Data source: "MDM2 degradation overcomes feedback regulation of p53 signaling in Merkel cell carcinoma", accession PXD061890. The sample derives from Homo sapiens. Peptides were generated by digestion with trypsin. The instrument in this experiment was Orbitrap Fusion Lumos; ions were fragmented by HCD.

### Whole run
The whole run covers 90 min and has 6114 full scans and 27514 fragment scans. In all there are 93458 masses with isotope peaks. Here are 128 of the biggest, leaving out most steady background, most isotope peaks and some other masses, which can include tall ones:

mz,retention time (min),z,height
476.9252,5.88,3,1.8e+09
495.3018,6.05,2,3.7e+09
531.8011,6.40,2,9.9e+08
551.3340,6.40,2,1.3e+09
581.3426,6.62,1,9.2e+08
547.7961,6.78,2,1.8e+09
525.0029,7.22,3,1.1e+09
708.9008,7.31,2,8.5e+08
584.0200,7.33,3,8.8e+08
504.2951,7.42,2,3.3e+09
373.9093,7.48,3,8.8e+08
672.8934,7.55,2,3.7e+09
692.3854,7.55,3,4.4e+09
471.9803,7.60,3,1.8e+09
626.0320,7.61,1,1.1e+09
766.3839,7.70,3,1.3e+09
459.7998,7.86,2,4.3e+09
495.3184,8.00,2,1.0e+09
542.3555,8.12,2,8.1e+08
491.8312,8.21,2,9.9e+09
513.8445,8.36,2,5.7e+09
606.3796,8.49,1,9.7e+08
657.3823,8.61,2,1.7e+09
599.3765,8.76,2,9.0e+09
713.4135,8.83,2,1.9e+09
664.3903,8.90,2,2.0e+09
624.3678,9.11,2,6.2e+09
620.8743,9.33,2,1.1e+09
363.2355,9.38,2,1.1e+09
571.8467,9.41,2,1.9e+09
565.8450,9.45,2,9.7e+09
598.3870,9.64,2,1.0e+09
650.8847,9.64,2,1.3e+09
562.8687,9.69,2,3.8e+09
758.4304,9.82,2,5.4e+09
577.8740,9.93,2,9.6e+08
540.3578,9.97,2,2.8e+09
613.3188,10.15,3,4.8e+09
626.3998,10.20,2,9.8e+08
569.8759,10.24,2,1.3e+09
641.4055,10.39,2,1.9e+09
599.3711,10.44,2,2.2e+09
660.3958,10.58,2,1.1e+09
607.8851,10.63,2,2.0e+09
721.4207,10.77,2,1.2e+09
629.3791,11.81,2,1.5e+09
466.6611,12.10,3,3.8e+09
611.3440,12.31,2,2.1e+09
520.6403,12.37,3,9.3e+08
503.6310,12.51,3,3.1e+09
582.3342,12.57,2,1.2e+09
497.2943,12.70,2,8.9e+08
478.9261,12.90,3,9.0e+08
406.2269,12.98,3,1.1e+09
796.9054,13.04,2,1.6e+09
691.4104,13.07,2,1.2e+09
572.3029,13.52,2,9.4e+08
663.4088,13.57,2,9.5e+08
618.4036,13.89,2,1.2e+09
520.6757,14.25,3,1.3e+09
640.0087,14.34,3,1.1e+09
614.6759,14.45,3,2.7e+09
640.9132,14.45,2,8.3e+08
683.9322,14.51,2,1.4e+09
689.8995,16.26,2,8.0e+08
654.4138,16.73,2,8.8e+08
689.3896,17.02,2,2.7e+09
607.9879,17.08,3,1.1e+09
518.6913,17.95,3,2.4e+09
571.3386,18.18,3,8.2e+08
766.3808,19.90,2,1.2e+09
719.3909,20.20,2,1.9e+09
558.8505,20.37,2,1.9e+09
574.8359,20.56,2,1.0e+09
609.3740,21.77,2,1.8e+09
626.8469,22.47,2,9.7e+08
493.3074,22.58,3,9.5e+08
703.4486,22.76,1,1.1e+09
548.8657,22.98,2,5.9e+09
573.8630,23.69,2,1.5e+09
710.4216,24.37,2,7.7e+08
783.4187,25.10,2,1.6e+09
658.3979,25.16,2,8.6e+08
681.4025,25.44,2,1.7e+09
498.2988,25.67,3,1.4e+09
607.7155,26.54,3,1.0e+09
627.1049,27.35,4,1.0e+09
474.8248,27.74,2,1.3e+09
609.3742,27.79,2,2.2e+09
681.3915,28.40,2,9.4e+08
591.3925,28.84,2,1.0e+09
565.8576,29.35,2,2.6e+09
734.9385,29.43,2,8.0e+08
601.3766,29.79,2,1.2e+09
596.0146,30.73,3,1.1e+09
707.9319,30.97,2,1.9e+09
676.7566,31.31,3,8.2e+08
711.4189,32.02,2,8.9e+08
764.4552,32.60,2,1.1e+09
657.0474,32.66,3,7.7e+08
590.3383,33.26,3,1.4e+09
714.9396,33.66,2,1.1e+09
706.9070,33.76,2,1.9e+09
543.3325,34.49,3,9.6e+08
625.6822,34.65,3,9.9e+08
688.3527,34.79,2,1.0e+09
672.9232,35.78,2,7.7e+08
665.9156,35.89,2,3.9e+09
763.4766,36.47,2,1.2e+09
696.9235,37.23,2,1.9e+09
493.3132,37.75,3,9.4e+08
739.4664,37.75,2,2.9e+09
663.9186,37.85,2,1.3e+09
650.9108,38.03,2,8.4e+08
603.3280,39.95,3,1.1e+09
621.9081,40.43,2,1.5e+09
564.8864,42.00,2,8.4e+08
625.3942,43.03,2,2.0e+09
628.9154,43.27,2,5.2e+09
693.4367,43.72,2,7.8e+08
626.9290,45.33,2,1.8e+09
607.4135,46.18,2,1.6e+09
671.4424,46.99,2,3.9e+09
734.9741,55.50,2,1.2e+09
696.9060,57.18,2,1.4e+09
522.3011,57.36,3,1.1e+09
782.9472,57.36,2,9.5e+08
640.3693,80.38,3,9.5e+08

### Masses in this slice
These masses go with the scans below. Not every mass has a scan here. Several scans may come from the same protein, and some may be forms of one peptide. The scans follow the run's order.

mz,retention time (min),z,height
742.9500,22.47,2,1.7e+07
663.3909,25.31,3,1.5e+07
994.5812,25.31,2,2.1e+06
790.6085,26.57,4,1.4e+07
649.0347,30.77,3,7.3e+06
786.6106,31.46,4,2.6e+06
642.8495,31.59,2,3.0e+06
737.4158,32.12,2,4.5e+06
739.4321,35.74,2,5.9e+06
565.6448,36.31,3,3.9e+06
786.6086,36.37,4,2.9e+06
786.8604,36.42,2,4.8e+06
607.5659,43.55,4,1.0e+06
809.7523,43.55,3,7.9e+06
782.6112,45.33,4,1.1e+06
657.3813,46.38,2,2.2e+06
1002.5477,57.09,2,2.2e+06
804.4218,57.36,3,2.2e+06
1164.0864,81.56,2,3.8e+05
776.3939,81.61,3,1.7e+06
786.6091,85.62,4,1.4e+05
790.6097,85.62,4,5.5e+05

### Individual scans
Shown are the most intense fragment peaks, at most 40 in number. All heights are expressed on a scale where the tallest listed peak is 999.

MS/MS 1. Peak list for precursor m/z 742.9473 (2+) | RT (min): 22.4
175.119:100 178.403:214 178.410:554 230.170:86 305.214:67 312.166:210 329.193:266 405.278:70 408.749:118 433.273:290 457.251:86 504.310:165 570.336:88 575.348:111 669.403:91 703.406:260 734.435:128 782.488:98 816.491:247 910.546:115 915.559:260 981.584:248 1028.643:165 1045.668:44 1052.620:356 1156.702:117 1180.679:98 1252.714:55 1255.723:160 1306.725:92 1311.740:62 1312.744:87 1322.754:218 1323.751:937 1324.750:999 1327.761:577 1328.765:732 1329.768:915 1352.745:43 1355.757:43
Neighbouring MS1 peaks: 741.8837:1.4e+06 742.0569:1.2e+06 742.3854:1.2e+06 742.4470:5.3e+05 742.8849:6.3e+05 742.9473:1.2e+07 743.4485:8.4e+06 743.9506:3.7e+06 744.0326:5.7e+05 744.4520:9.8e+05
Assignments: y1 at 175.119; cleaved tag at 305.214; y3-NH3 at 312.166; y3 at 329.193; a1 at 405.278; b1 at 433.273; y4 at 457.251; b2 at 504.310; y5 at 570.336; b3 at 575.348; y6 at 669.403; b4 at 703.406; precursor-NH3²⁺ at 734.435; y7 at 782.488; b5 at 816.491; y8 at 910.546; b6 at 915.559; y9 at 981.584; b7 at 1028.643; y10 at 1052.620; b8 at 1156.702
Ranked matches:
* [+304.2071]-QAAQLVLQPGR (99%)
From: FHF complex subunit HOOK-interacting protein 1B (FHIP1B, Q8N612)

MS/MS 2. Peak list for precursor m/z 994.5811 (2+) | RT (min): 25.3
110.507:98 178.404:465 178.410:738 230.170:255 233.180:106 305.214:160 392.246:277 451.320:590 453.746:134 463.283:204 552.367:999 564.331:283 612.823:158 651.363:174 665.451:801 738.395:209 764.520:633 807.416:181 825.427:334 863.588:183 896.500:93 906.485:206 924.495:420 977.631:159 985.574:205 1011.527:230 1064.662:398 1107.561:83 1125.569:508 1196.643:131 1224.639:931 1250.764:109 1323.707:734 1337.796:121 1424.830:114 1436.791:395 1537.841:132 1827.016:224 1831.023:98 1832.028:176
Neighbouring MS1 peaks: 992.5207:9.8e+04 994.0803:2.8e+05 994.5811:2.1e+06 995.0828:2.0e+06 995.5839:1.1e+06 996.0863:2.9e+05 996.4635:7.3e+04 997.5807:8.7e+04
Assignments: cleaved tag at 305.214; b1 at 392.246; y1 at 451.320; b2 at 463.283; y2 at 552.367; b3 at 564.331; b4 at 651.363; y3 at 665.451; b5 at 738.395; y4 at 764.520; b6-H2O at 807.416; b6 at 825.427; y5 at 863.588; a7 at 896.500; b7-H2O at 906.485; b7 at 924.495; y6 at 977.631; precursor-H2O²⁺ at 985.574; b8 at 1011.527; y7 at 1064.662; b9-H2O at 1107.561; b9 at 1125.569; a10 at 1196.643; b10 at 1224.639; y9 at 1250.764; b11 at 1323.707; y10 at 1337.796; y11 at 1424.830; b12 at 1436.791; b13 at 1537.841
Ranked matches:
* [+304.2071]-SATSSSVSNVVITK[+304.2071] (99%)
From: Epidermal growth factor receptor substrate 15 (EPS15, P42566)

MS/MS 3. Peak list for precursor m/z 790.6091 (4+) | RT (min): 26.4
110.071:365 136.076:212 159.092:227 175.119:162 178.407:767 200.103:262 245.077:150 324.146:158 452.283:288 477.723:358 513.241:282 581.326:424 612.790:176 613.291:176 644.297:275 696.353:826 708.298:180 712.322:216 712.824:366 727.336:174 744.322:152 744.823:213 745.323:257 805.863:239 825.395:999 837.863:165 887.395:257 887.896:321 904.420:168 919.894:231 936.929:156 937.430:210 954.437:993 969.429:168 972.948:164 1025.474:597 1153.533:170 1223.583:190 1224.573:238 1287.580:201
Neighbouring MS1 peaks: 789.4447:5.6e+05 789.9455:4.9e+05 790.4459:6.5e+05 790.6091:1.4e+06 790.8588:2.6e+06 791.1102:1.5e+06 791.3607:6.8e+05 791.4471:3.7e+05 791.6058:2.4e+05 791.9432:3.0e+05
Assignments: imm. H at 110.071; imm. Y at 136.076; imm. W at 159.092; y1 at 175.119; int. AQ at 200.103; int. ED at 245.077; int. WH at 324.146; b1 at 452.283; b2 at 581.326; y6-CH4SO at 644.297; b3 at 696.353; y6 at 708.298; y18³⁺ at 712.322; y13²⁺ at 744.322; y13²⁺+i at 744.823; y13²⁺+2i at 745.323; b4 at 825.395; y8-CH4SO at 904.420; b5 at 954.437; b6 at 1025.474; b7 at 1153.533; b8 at 1224.573
Ranked matches:
* [+304.2071]-FEDEEAQAVYWHSSAHIM[+15.9949]GEAM[+15.9949]ER (90%)
From: Threonine--tRNA ligase 1, cytoplasmic (TARS1, P26639)

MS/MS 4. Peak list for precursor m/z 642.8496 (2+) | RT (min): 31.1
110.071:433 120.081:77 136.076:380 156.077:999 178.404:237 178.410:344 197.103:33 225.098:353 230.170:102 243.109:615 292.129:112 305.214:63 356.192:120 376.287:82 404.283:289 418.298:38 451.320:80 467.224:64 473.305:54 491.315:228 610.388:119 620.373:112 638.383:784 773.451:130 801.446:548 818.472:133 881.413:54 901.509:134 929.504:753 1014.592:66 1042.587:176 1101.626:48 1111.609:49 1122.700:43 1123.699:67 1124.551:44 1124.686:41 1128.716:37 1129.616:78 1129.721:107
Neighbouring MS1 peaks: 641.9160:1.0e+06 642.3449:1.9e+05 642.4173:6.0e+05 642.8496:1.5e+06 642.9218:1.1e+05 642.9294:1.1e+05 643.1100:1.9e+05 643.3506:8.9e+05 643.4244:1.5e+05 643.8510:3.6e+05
Assignments: imm. H at 110.071; imm. F at 120.081; imm. Y at 136.076; y1 at 156.077; y2-H2O at 225.098; y2 at 243.109; int. YQ at 292.129; cleaved tag at 305.214; y3 at 356.192; a1 at 376.287; b1 at 404.283; y4-NH3 at 467.224; b2-H2O at 473.305; b2 at 491.315; a3 at 610.388; b3-H2O at 620.373; b3 at 638.383; a4 at 773.451; b4 at 801.446; y7 at 881.413; a5 at 901.509; b5 at 929.504; a6 at 1014.592; b6 at 1042.587; a7 at 1101.626; b7-H2O at 1111.609; b7 at 1129.616
Ranked matches:
* [+304.2071]-VSFYQLSH (99%)
From: Sarcoplasmic/endoplasmic reticulum calcium ATPase 2 (ATP2A2, P16615)

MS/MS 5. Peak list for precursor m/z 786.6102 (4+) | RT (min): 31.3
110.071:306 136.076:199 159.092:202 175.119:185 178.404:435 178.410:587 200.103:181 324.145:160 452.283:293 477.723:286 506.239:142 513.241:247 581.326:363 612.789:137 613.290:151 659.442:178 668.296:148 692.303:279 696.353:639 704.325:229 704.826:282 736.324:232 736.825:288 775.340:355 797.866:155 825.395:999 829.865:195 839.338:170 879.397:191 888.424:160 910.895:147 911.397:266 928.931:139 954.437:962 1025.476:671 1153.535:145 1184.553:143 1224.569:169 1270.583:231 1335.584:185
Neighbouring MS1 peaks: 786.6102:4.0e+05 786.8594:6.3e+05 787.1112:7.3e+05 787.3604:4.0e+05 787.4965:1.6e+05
Compared with scan 3, this peptide measures about 16.00 Da lighter. Recurring here: scan 3's b2, b3, b4, b5, b6, b7, b8 and y1. Moved by the same mass, divided by the ion's charge: that scan's y6 to 692.303, y13²⁺ to 736.324.
Assignments: imm. H at 110.071; imm. Y at 136.076; imm. W at 159.092; y1 at 175.119; int. AQ at 200.103; int. WH at 324.145; b1 at 452.283; y4 at 506.239; b2 at 581.326; y6 at 692.303; b3 at 696.353; y13-CH4SO²⁺ at 704.325; y13-CH4SO²⁺+i at 704.826; y13²⁺ at 736.324; y13²⁺+i at 736.825; y7-CH4SO at 775.340; b4 at 825.395; y7 at 839.338; y8-CH4SO at 888.424; y15²⁺ at 910.895; y15²⁺+i at 911.397; b5 at 954.437; b6 at 1025.476; b7 at 1153.535; b8 at 1224.569; y12-CH4SO at 1270.583
Ranked matches:
* [+304.2071]-FEDEEAQAVYWHSSAHIM[+15.9949]GEAMER (99%)
From: Threonine--tRNA ligase 1, cytoplasmic (TARS1, P26639)

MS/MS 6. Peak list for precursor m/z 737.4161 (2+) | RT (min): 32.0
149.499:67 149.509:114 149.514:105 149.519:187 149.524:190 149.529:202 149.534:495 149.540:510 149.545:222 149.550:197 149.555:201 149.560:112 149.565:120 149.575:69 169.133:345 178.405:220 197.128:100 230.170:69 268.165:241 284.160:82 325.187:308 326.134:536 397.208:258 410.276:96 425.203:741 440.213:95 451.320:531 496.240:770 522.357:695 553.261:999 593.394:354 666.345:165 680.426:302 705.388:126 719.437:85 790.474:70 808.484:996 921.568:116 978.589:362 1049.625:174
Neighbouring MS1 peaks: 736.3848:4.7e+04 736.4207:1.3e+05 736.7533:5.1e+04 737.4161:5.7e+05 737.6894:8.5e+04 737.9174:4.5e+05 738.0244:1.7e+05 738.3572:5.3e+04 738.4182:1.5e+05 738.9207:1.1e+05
Assignments: int. PV-CO at 169.133; int. PV at 197.128; int. PVA at 268.165; int. PVAG at 325.187; b3 at 326.134; a4 at 397.208; b4 at 425.203; y1 at 451.320; b5 at 496.240; y2 at 522.357; b6 at 553.261; y3 at 593.394; b7 at 666.345; y4 at 680.426; y5-H2O at 719.437; y6-H2O at 790.474; y6 at 808.484; y7 at 921.568; y8 at 978.589; y9 at 1049.625
Ranked matches:
* [+42.0106]-ADPVAGIAGSAAK[+304.2071] (99%)
From: GAS2-like protein 1 (GAS2L1, Q99501)

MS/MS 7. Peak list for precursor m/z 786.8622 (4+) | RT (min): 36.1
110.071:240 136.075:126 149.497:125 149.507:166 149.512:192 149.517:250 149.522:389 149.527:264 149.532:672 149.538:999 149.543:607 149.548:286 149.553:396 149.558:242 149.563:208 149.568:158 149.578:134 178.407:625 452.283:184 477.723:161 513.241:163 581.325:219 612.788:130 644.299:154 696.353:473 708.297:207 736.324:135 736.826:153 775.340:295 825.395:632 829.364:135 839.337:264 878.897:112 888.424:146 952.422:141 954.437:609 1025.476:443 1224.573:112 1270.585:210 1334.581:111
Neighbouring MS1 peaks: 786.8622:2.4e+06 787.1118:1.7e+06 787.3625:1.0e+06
Assignments: imm. H at 110.071; imm. Y at 136.075; b1 at 452.283; b2 at 581.325; y6-CH4SO at 644.299; b3 at 696.353; y6 at 708.297; y13²⁺ at 736.324; y13²⁺+i at 736.826; y7-CH4SO at 775.340; b4 at 825.395; y14²⁺ at 829.364; y7 at 839.337; y8-CH4SO at 888.424; y8 at 952.422; b5 at 954.437; b6 at 1025.476; b8 at 1224.573; y12-CH4SO at 1270.585; y12 at 1334.581
Ranked matches:
* [+304.2071]-FEDEEAQAVYWHSSAHIMGEAM[+15.9949]ER picked at isotope +1 (98%)
From: Threonine--tRNA ligase 1, cytoplasmic (TARS1, P26639)

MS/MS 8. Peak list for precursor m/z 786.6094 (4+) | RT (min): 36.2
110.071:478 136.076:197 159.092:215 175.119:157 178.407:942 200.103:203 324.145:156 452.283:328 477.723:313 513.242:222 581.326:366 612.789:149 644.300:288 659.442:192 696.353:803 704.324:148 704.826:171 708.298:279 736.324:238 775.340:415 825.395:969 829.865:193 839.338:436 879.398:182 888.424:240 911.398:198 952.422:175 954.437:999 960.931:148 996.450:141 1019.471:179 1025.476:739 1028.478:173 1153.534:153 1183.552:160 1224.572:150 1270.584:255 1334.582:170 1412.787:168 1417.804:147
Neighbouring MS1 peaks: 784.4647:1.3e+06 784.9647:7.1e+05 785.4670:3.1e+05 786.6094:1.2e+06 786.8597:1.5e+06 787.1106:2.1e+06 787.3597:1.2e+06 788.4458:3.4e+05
Same precursor as scan 5, but 5 min later. A modification may sit on another residue here, which would move the fragments between the two sites. Shared peaks include that scan's b4, b5, b6, b7, b8, y1, y7 and y13²⁺.
Assignments: imm. H at 110.071; imm. Y at 136.076; imm. W at 159.092; y1 at 175.119; int. AQ at 200.103; int. WH at 324.145; b1 at 452.283; b2 at 581.326; y6-CH4SO at 644.300; b3 at 696.353; y13-CH4SO²⁺ at 704.324; y13-CH4SO²⁺+i at 704.826; y6 at 708.298; y13²⁺ at 736.324; y7-CH4SO at 775.340; b4 at 825.395; y7 at 839.338; y8-CH4SO at 888.424; y8 at 952.422; b5 at 954.437; b15-NH3²⁺ at 1019.471; b6 at 1025.476; b7 at 1153.534; y11-CH4SO at 1183.552; b8 at 1224.572; y12-CH4SO at 1270.584; y12 at 1334.582
Ranked matches:
* [+304.2071]-FEDEEAQAVYWHSSAHIMGEAM[+15.9949]ER (98%)
From: Threonine--tRNA ligase 1, cytoplasmic (TARS1, P26639)

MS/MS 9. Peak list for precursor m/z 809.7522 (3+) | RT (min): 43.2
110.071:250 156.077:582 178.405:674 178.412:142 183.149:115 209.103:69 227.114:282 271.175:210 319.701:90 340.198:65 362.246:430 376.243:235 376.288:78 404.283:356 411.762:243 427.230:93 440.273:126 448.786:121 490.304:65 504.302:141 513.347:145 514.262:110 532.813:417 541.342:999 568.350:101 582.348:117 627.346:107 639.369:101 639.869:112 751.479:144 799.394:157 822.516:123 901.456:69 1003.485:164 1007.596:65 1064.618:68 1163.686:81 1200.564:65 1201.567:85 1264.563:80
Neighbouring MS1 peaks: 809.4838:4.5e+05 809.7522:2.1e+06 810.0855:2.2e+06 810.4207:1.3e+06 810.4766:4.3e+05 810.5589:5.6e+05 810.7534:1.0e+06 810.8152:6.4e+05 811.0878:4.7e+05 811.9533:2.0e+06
Assignments: imm. H at 110.071; y1 at 156.077; y2-H2O at 209.103; y2 at 227.114; b2²⁺ at 271.175; b3²⁺ at 319.701; y3 at 340.198; b4²⁺ at 376.243; a1 at 376.288; b1 at 404.283; b5²⁺ at 411.762; y4 at 427.230; b6²⁺ at 440.273; b7²⁺ at 504.302; a2 at 513.347; y5 at 514.262; b8²⁺ at 532.813; b2 at 541.342; b9²⁺ at 582.348; y6 at 627.346; b10²⁺ at 639.369; b10²⁺+i at 639.869; b4 at 751.479; y8 at 799.394; b5 at 822.516; y10 at 1003.485; b7 at 1007.596; b8 at 1064.618; b9 at 1163.686; y12-CH4SO at 1200.564; y12-CH4SO+i at 1201.567; y12 at 1264.563
Ranked matches:
* [+304.2071]-VHPLAGQGVNM[+15.9949]GFGDISSLAH (99%)
From: Ubiquinone biosynthesis monooxygenase COQ6, mitochondrial (COQ6, Q9Y2Z9)

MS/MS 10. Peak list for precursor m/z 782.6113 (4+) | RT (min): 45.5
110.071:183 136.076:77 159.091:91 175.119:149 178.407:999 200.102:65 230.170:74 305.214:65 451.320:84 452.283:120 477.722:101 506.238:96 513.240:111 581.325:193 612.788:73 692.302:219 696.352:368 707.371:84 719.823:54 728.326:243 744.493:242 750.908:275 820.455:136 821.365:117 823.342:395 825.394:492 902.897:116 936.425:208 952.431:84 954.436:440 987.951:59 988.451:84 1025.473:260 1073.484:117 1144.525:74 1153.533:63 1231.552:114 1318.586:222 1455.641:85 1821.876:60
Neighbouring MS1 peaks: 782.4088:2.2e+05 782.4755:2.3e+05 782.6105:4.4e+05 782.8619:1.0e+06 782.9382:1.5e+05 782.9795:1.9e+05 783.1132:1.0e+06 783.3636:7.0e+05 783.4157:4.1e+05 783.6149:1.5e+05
Against scan 8, this peptide measures about 15.99 Da lighter. The peaks in common include scan 8's b1, b2, b3, b4, b5, b6, b7 and y1. Moved by the same mass, divided by the ion's charge: that scan's y6 to 692.302, y7 to 823.342, y8 to 936.425, y12 to 1318.586, y13²⁺ to 728.326.
Assignments: imm. H at 110.071; imm. Y at 136.076; imm. W at 159.091; y1 at 175.119; int. AQ at 200.102; cleaved tag at 305.214; b1 at 452.283; y4 at 506.238; b2 at 581.325; y6 at 692.302; b3 at 696.352; y13²⁺ at 728.326; y14²⁺ at 821.365; y7 at 823.342; b4 at 825.394; y15²⁺ at 902.897; y8 at 936.425; y16²⁺ at 952.431; b5 at 954.436; y17²⁺ at 987.951; y17²⁺+i at 988.451; b6 at 1025.473; y9 at 1073.484; y10 at 1144.525; b7 at 1153.533; y11 at 1231.552; y12 at 1318.586; y13 at 1455.641
Ranked matches:
* [+304.2071]-FEDEEAQAVYWHSSAHIMGEAMER (99%)
From: Threonine--tRNA ligase 1, cytoplasmic (TARS1, P26639)

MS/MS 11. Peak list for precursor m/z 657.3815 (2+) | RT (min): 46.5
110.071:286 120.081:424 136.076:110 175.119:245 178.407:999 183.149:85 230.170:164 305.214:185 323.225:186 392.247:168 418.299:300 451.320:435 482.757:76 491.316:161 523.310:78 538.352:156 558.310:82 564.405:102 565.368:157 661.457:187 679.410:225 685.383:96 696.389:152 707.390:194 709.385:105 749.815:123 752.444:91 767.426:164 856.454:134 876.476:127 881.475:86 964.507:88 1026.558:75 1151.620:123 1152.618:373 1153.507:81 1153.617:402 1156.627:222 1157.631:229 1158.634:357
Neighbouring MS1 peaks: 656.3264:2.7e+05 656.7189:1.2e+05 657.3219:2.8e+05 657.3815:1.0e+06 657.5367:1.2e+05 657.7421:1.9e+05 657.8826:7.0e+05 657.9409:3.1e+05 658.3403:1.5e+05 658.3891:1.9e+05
Assignments: imm. F at 120.081; y1 at 175.119; cleaved tag at 305.214; b3 at 709.385; y6 at 752.444; b4 at 856.454; b6 at 1026.558
Ranked matches:
* [+304.2071]-QEFFVALR (90%)
From: Epidermal growth factor receptor substrate 15 (EPS15, P42566)

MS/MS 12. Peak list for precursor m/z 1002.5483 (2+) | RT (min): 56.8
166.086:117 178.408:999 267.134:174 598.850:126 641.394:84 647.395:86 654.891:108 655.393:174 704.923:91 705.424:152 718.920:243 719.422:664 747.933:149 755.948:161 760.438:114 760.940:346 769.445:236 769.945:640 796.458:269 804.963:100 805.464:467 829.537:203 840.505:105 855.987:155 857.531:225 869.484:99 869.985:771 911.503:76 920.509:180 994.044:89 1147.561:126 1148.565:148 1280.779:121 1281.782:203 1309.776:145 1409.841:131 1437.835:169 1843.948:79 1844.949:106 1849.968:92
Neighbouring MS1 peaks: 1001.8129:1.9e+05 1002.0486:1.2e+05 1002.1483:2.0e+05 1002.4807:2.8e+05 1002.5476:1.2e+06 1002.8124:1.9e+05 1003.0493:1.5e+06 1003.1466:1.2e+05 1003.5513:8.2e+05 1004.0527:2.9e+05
Assignments: nothing assigned
Ranked matches: not identified

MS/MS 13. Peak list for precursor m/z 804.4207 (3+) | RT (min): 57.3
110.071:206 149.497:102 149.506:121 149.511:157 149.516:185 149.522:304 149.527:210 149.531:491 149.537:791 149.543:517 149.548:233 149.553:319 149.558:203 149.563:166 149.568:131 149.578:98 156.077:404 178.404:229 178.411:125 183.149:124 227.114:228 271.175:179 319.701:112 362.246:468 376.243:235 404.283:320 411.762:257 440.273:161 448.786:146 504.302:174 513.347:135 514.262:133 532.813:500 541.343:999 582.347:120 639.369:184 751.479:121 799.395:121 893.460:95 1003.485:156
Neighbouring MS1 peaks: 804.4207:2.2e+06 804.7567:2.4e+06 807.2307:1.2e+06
Against scan 9, the neutral mass is about 15.99 Da lighter. The peaks in common include scan 9's b8²⁺, b9²⁺, b10²⁺, y1, y2, y5, y8 and y10.
Assignments: imm. H at 110.071; y1 at 156.077; y2 at 227.114; b2²⁺ at 271.175; b3²⁺ at 319.701; b4²⁺ at 376.243; b1 at 404.283; b5²⁺ at 411.762; b6²⁺ at 440.273; b7²⁺ at 504.302; a2 at 513.347; y5 at 514.262; b8²⁺ at 532.813; b2 at 541.343; b9²⁺ at 582.347; b10²⁺ at 639.369; b4 at 751.479; y8 at 799.395; y10 at 1003.485
Ranked matches:
* [+304.2071]-VHPLAGQGVNMGFGDISSLAH (99%)
From: Ubiquinone biosynthesis monooxygenase COQ6, mitochondrial (COQ6, Q9Y2Z9)

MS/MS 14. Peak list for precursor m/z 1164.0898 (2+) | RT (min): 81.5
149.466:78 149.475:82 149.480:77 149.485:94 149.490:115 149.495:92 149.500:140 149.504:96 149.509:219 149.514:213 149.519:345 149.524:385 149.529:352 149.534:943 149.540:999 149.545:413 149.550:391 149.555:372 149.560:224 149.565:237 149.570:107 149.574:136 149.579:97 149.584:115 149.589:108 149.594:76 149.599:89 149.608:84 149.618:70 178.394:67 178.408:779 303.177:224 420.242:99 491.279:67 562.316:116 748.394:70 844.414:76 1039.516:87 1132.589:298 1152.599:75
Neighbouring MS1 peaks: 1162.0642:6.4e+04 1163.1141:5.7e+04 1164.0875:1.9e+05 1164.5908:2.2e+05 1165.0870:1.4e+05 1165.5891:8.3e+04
Assignments: y2 at 303.177; b1 at 420.242; b2 at 491.279; b3 at 562.316; b4 at 748.394; y7 at 844.414; b6 at 1039.516; b7 at 1152.599
Ranked matches:
* [+304.2071]-DAAWYQLLM[+15.9949]APLSEDQR (90%)
From: Importin-8 (IPO8, O15397)

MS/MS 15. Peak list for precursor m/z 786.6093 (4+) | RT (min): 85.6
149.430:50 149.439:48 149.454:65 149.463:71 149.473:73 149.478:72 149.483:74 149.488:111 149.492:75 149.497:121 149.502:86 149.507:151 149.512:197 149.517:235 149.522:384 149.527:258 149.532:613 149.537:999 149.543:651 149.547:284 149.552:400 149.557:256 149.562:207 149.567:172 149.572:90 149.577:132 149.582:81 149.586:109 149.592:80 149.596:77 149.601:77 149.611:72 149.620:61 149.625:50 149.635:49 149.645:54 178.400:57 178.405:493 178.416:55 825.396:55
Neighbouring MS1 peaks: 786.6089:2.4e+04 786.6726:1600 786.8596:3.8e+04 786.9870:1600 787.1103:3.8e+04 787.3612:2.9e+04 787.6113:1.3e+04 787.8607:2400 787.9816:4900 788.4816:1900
Assignments: b4 at 825.396
Ranked matches:
* [+304.2071]-FEDEEAQAVYWHSSAHIM[+15.9949]GEAMER (35%)
* [+304.2071]-FEDEEAQAVYWHSSAHIMGEAM[+15.9949]ER (25%)
Too few site-determining ions to place the modification firmly.
From: Threonine--tRNA ligase 1, cytoplasmic (TARS1, P26639), if the peptide is right

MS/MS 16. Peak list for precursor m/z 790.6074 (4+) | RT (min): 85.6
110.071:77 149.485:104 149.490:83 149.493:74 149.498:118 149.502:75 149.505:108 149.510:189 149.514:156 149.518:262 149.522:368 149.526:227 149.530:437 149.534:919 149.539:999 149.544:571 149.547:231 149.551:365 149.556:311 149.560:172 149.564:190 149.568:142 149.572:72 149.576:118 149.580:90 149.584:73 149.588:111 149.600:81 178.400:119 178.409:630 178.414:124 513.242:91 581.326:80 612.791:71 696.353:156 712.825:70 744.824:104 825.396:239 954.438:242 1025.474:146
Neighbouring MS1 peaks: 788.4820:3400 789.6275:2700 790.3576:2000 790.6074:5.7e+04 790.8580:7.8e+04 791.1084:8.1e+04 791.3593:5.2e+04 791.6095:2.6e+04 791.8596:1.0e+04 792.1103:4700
The same precursor as scan 3, but 59 min later. Shared peaks include that scan's b2, b3, b4, b5 and b6.
Assignments: imm. H at 110.071; b2 at 581.326; b3 at 696.353; b4 at 825.396; b5 at 954.438; b6 at 1025.474
Ranked matches:
* [+304.2071]-FEDEEAQAVYWHSSAHIM[+15.9949]GEAM[+15.9949]ER (60%)
From: Threonine--tRNA ligase 1, cytoplasmic (TARS1, P26639), if the peptide is right

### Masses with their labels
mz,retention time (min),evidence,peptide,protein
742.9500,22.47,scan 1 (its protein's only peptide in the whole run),[+304.2071]-QAAQLVLQPGR,FHIP1B (rests on one peptide)
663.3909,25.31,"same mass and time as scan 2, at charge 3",[+304.2071]-SATSSSVSNVVITK[+304.2071],EPS15
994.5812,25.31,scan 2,[+304.2071]-SATSSSVSNVVITK[+304.2071],EPS15
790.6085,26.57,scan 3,[+304.2071]-FEDEEAQAVYWHSSAHIM[+15.9949]GEAM[+15.9949]ER,TARS1
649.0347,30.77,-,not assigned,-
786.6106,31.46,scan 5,[+304.2071]-FEDEEAQAVYWHSSAHIM[+15.9949]GEAMER,TARS1
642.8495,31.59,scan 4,[+304.2071]-VSFYQLSH,ATP2A2
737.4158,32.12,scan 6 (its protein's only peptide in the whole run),[+42.0106]-ADPVAGIAGSAAK[+304.2071],GAS2L1 (rests on one peptide)
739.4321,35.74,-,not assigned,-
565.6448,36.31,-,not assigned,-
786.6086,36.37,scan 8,[+304.2071]-FEDEEAQAVYWHSSAHIMGEAM[+15.9949]ER,TARS1
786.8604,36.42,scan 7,[+304.2071]-FEDEEAQAVYWHSSAHIMGEAM[+15.9949]ER picked at isotope +1,TARS1
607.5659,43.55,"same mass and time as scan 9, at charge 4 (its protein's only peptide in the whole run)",[+304.2071]-VHPLAGQGVNM[+15.9949]GFGDISSLAH,COQ6 (rests on one peptide)
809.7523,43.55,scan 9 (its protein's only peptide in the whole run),[+304.2071]-VHPLAGQGVNM[+15.9949]GFGDISSLAH,COQ6 (rests on one peptide)
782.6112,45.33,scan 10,[+304.2071]-FEDEEAQAVYWHSSAHIMGEAMER,TARS1
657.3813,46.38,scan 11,[+304.2071]-QEFFVALR,EPS15
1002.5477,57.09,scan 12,not assigned,-
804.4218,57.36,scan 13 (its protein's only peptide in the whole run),[+304.2071]-VHPLAGQGVNMGFGDISSLAH,COQ6 (rests on one peptide)
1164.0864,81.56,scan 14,[+304.2071]-DAAWYQLLM[+15.9949]APLSEDQR,IPO8
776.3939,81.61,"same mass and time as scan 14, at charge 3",[+304.2071]-DAAWYQLLM[+15.9949]APLSEDQR,IPO8
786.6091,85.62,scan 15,[+304.2071]-FEDEEAQAVYWHSSAHIM[+15.9949]GEAMER (only a guess),"TARS1, if the peptide is right"
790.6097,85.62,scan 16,[+304.2071]-FEDEEAQAVYWHSSAHIM[+15.9949]GEAM[+15.9949]ER (uncertain),"TARS1, if the peptide is right"

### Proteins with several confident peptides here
- Scans 2 and 11: 2 peptides of Epidermal growth factor receptor substrate 15 (EPS15, P42566). These scans cover residues 71-78 and 741-754 of its 896 residues.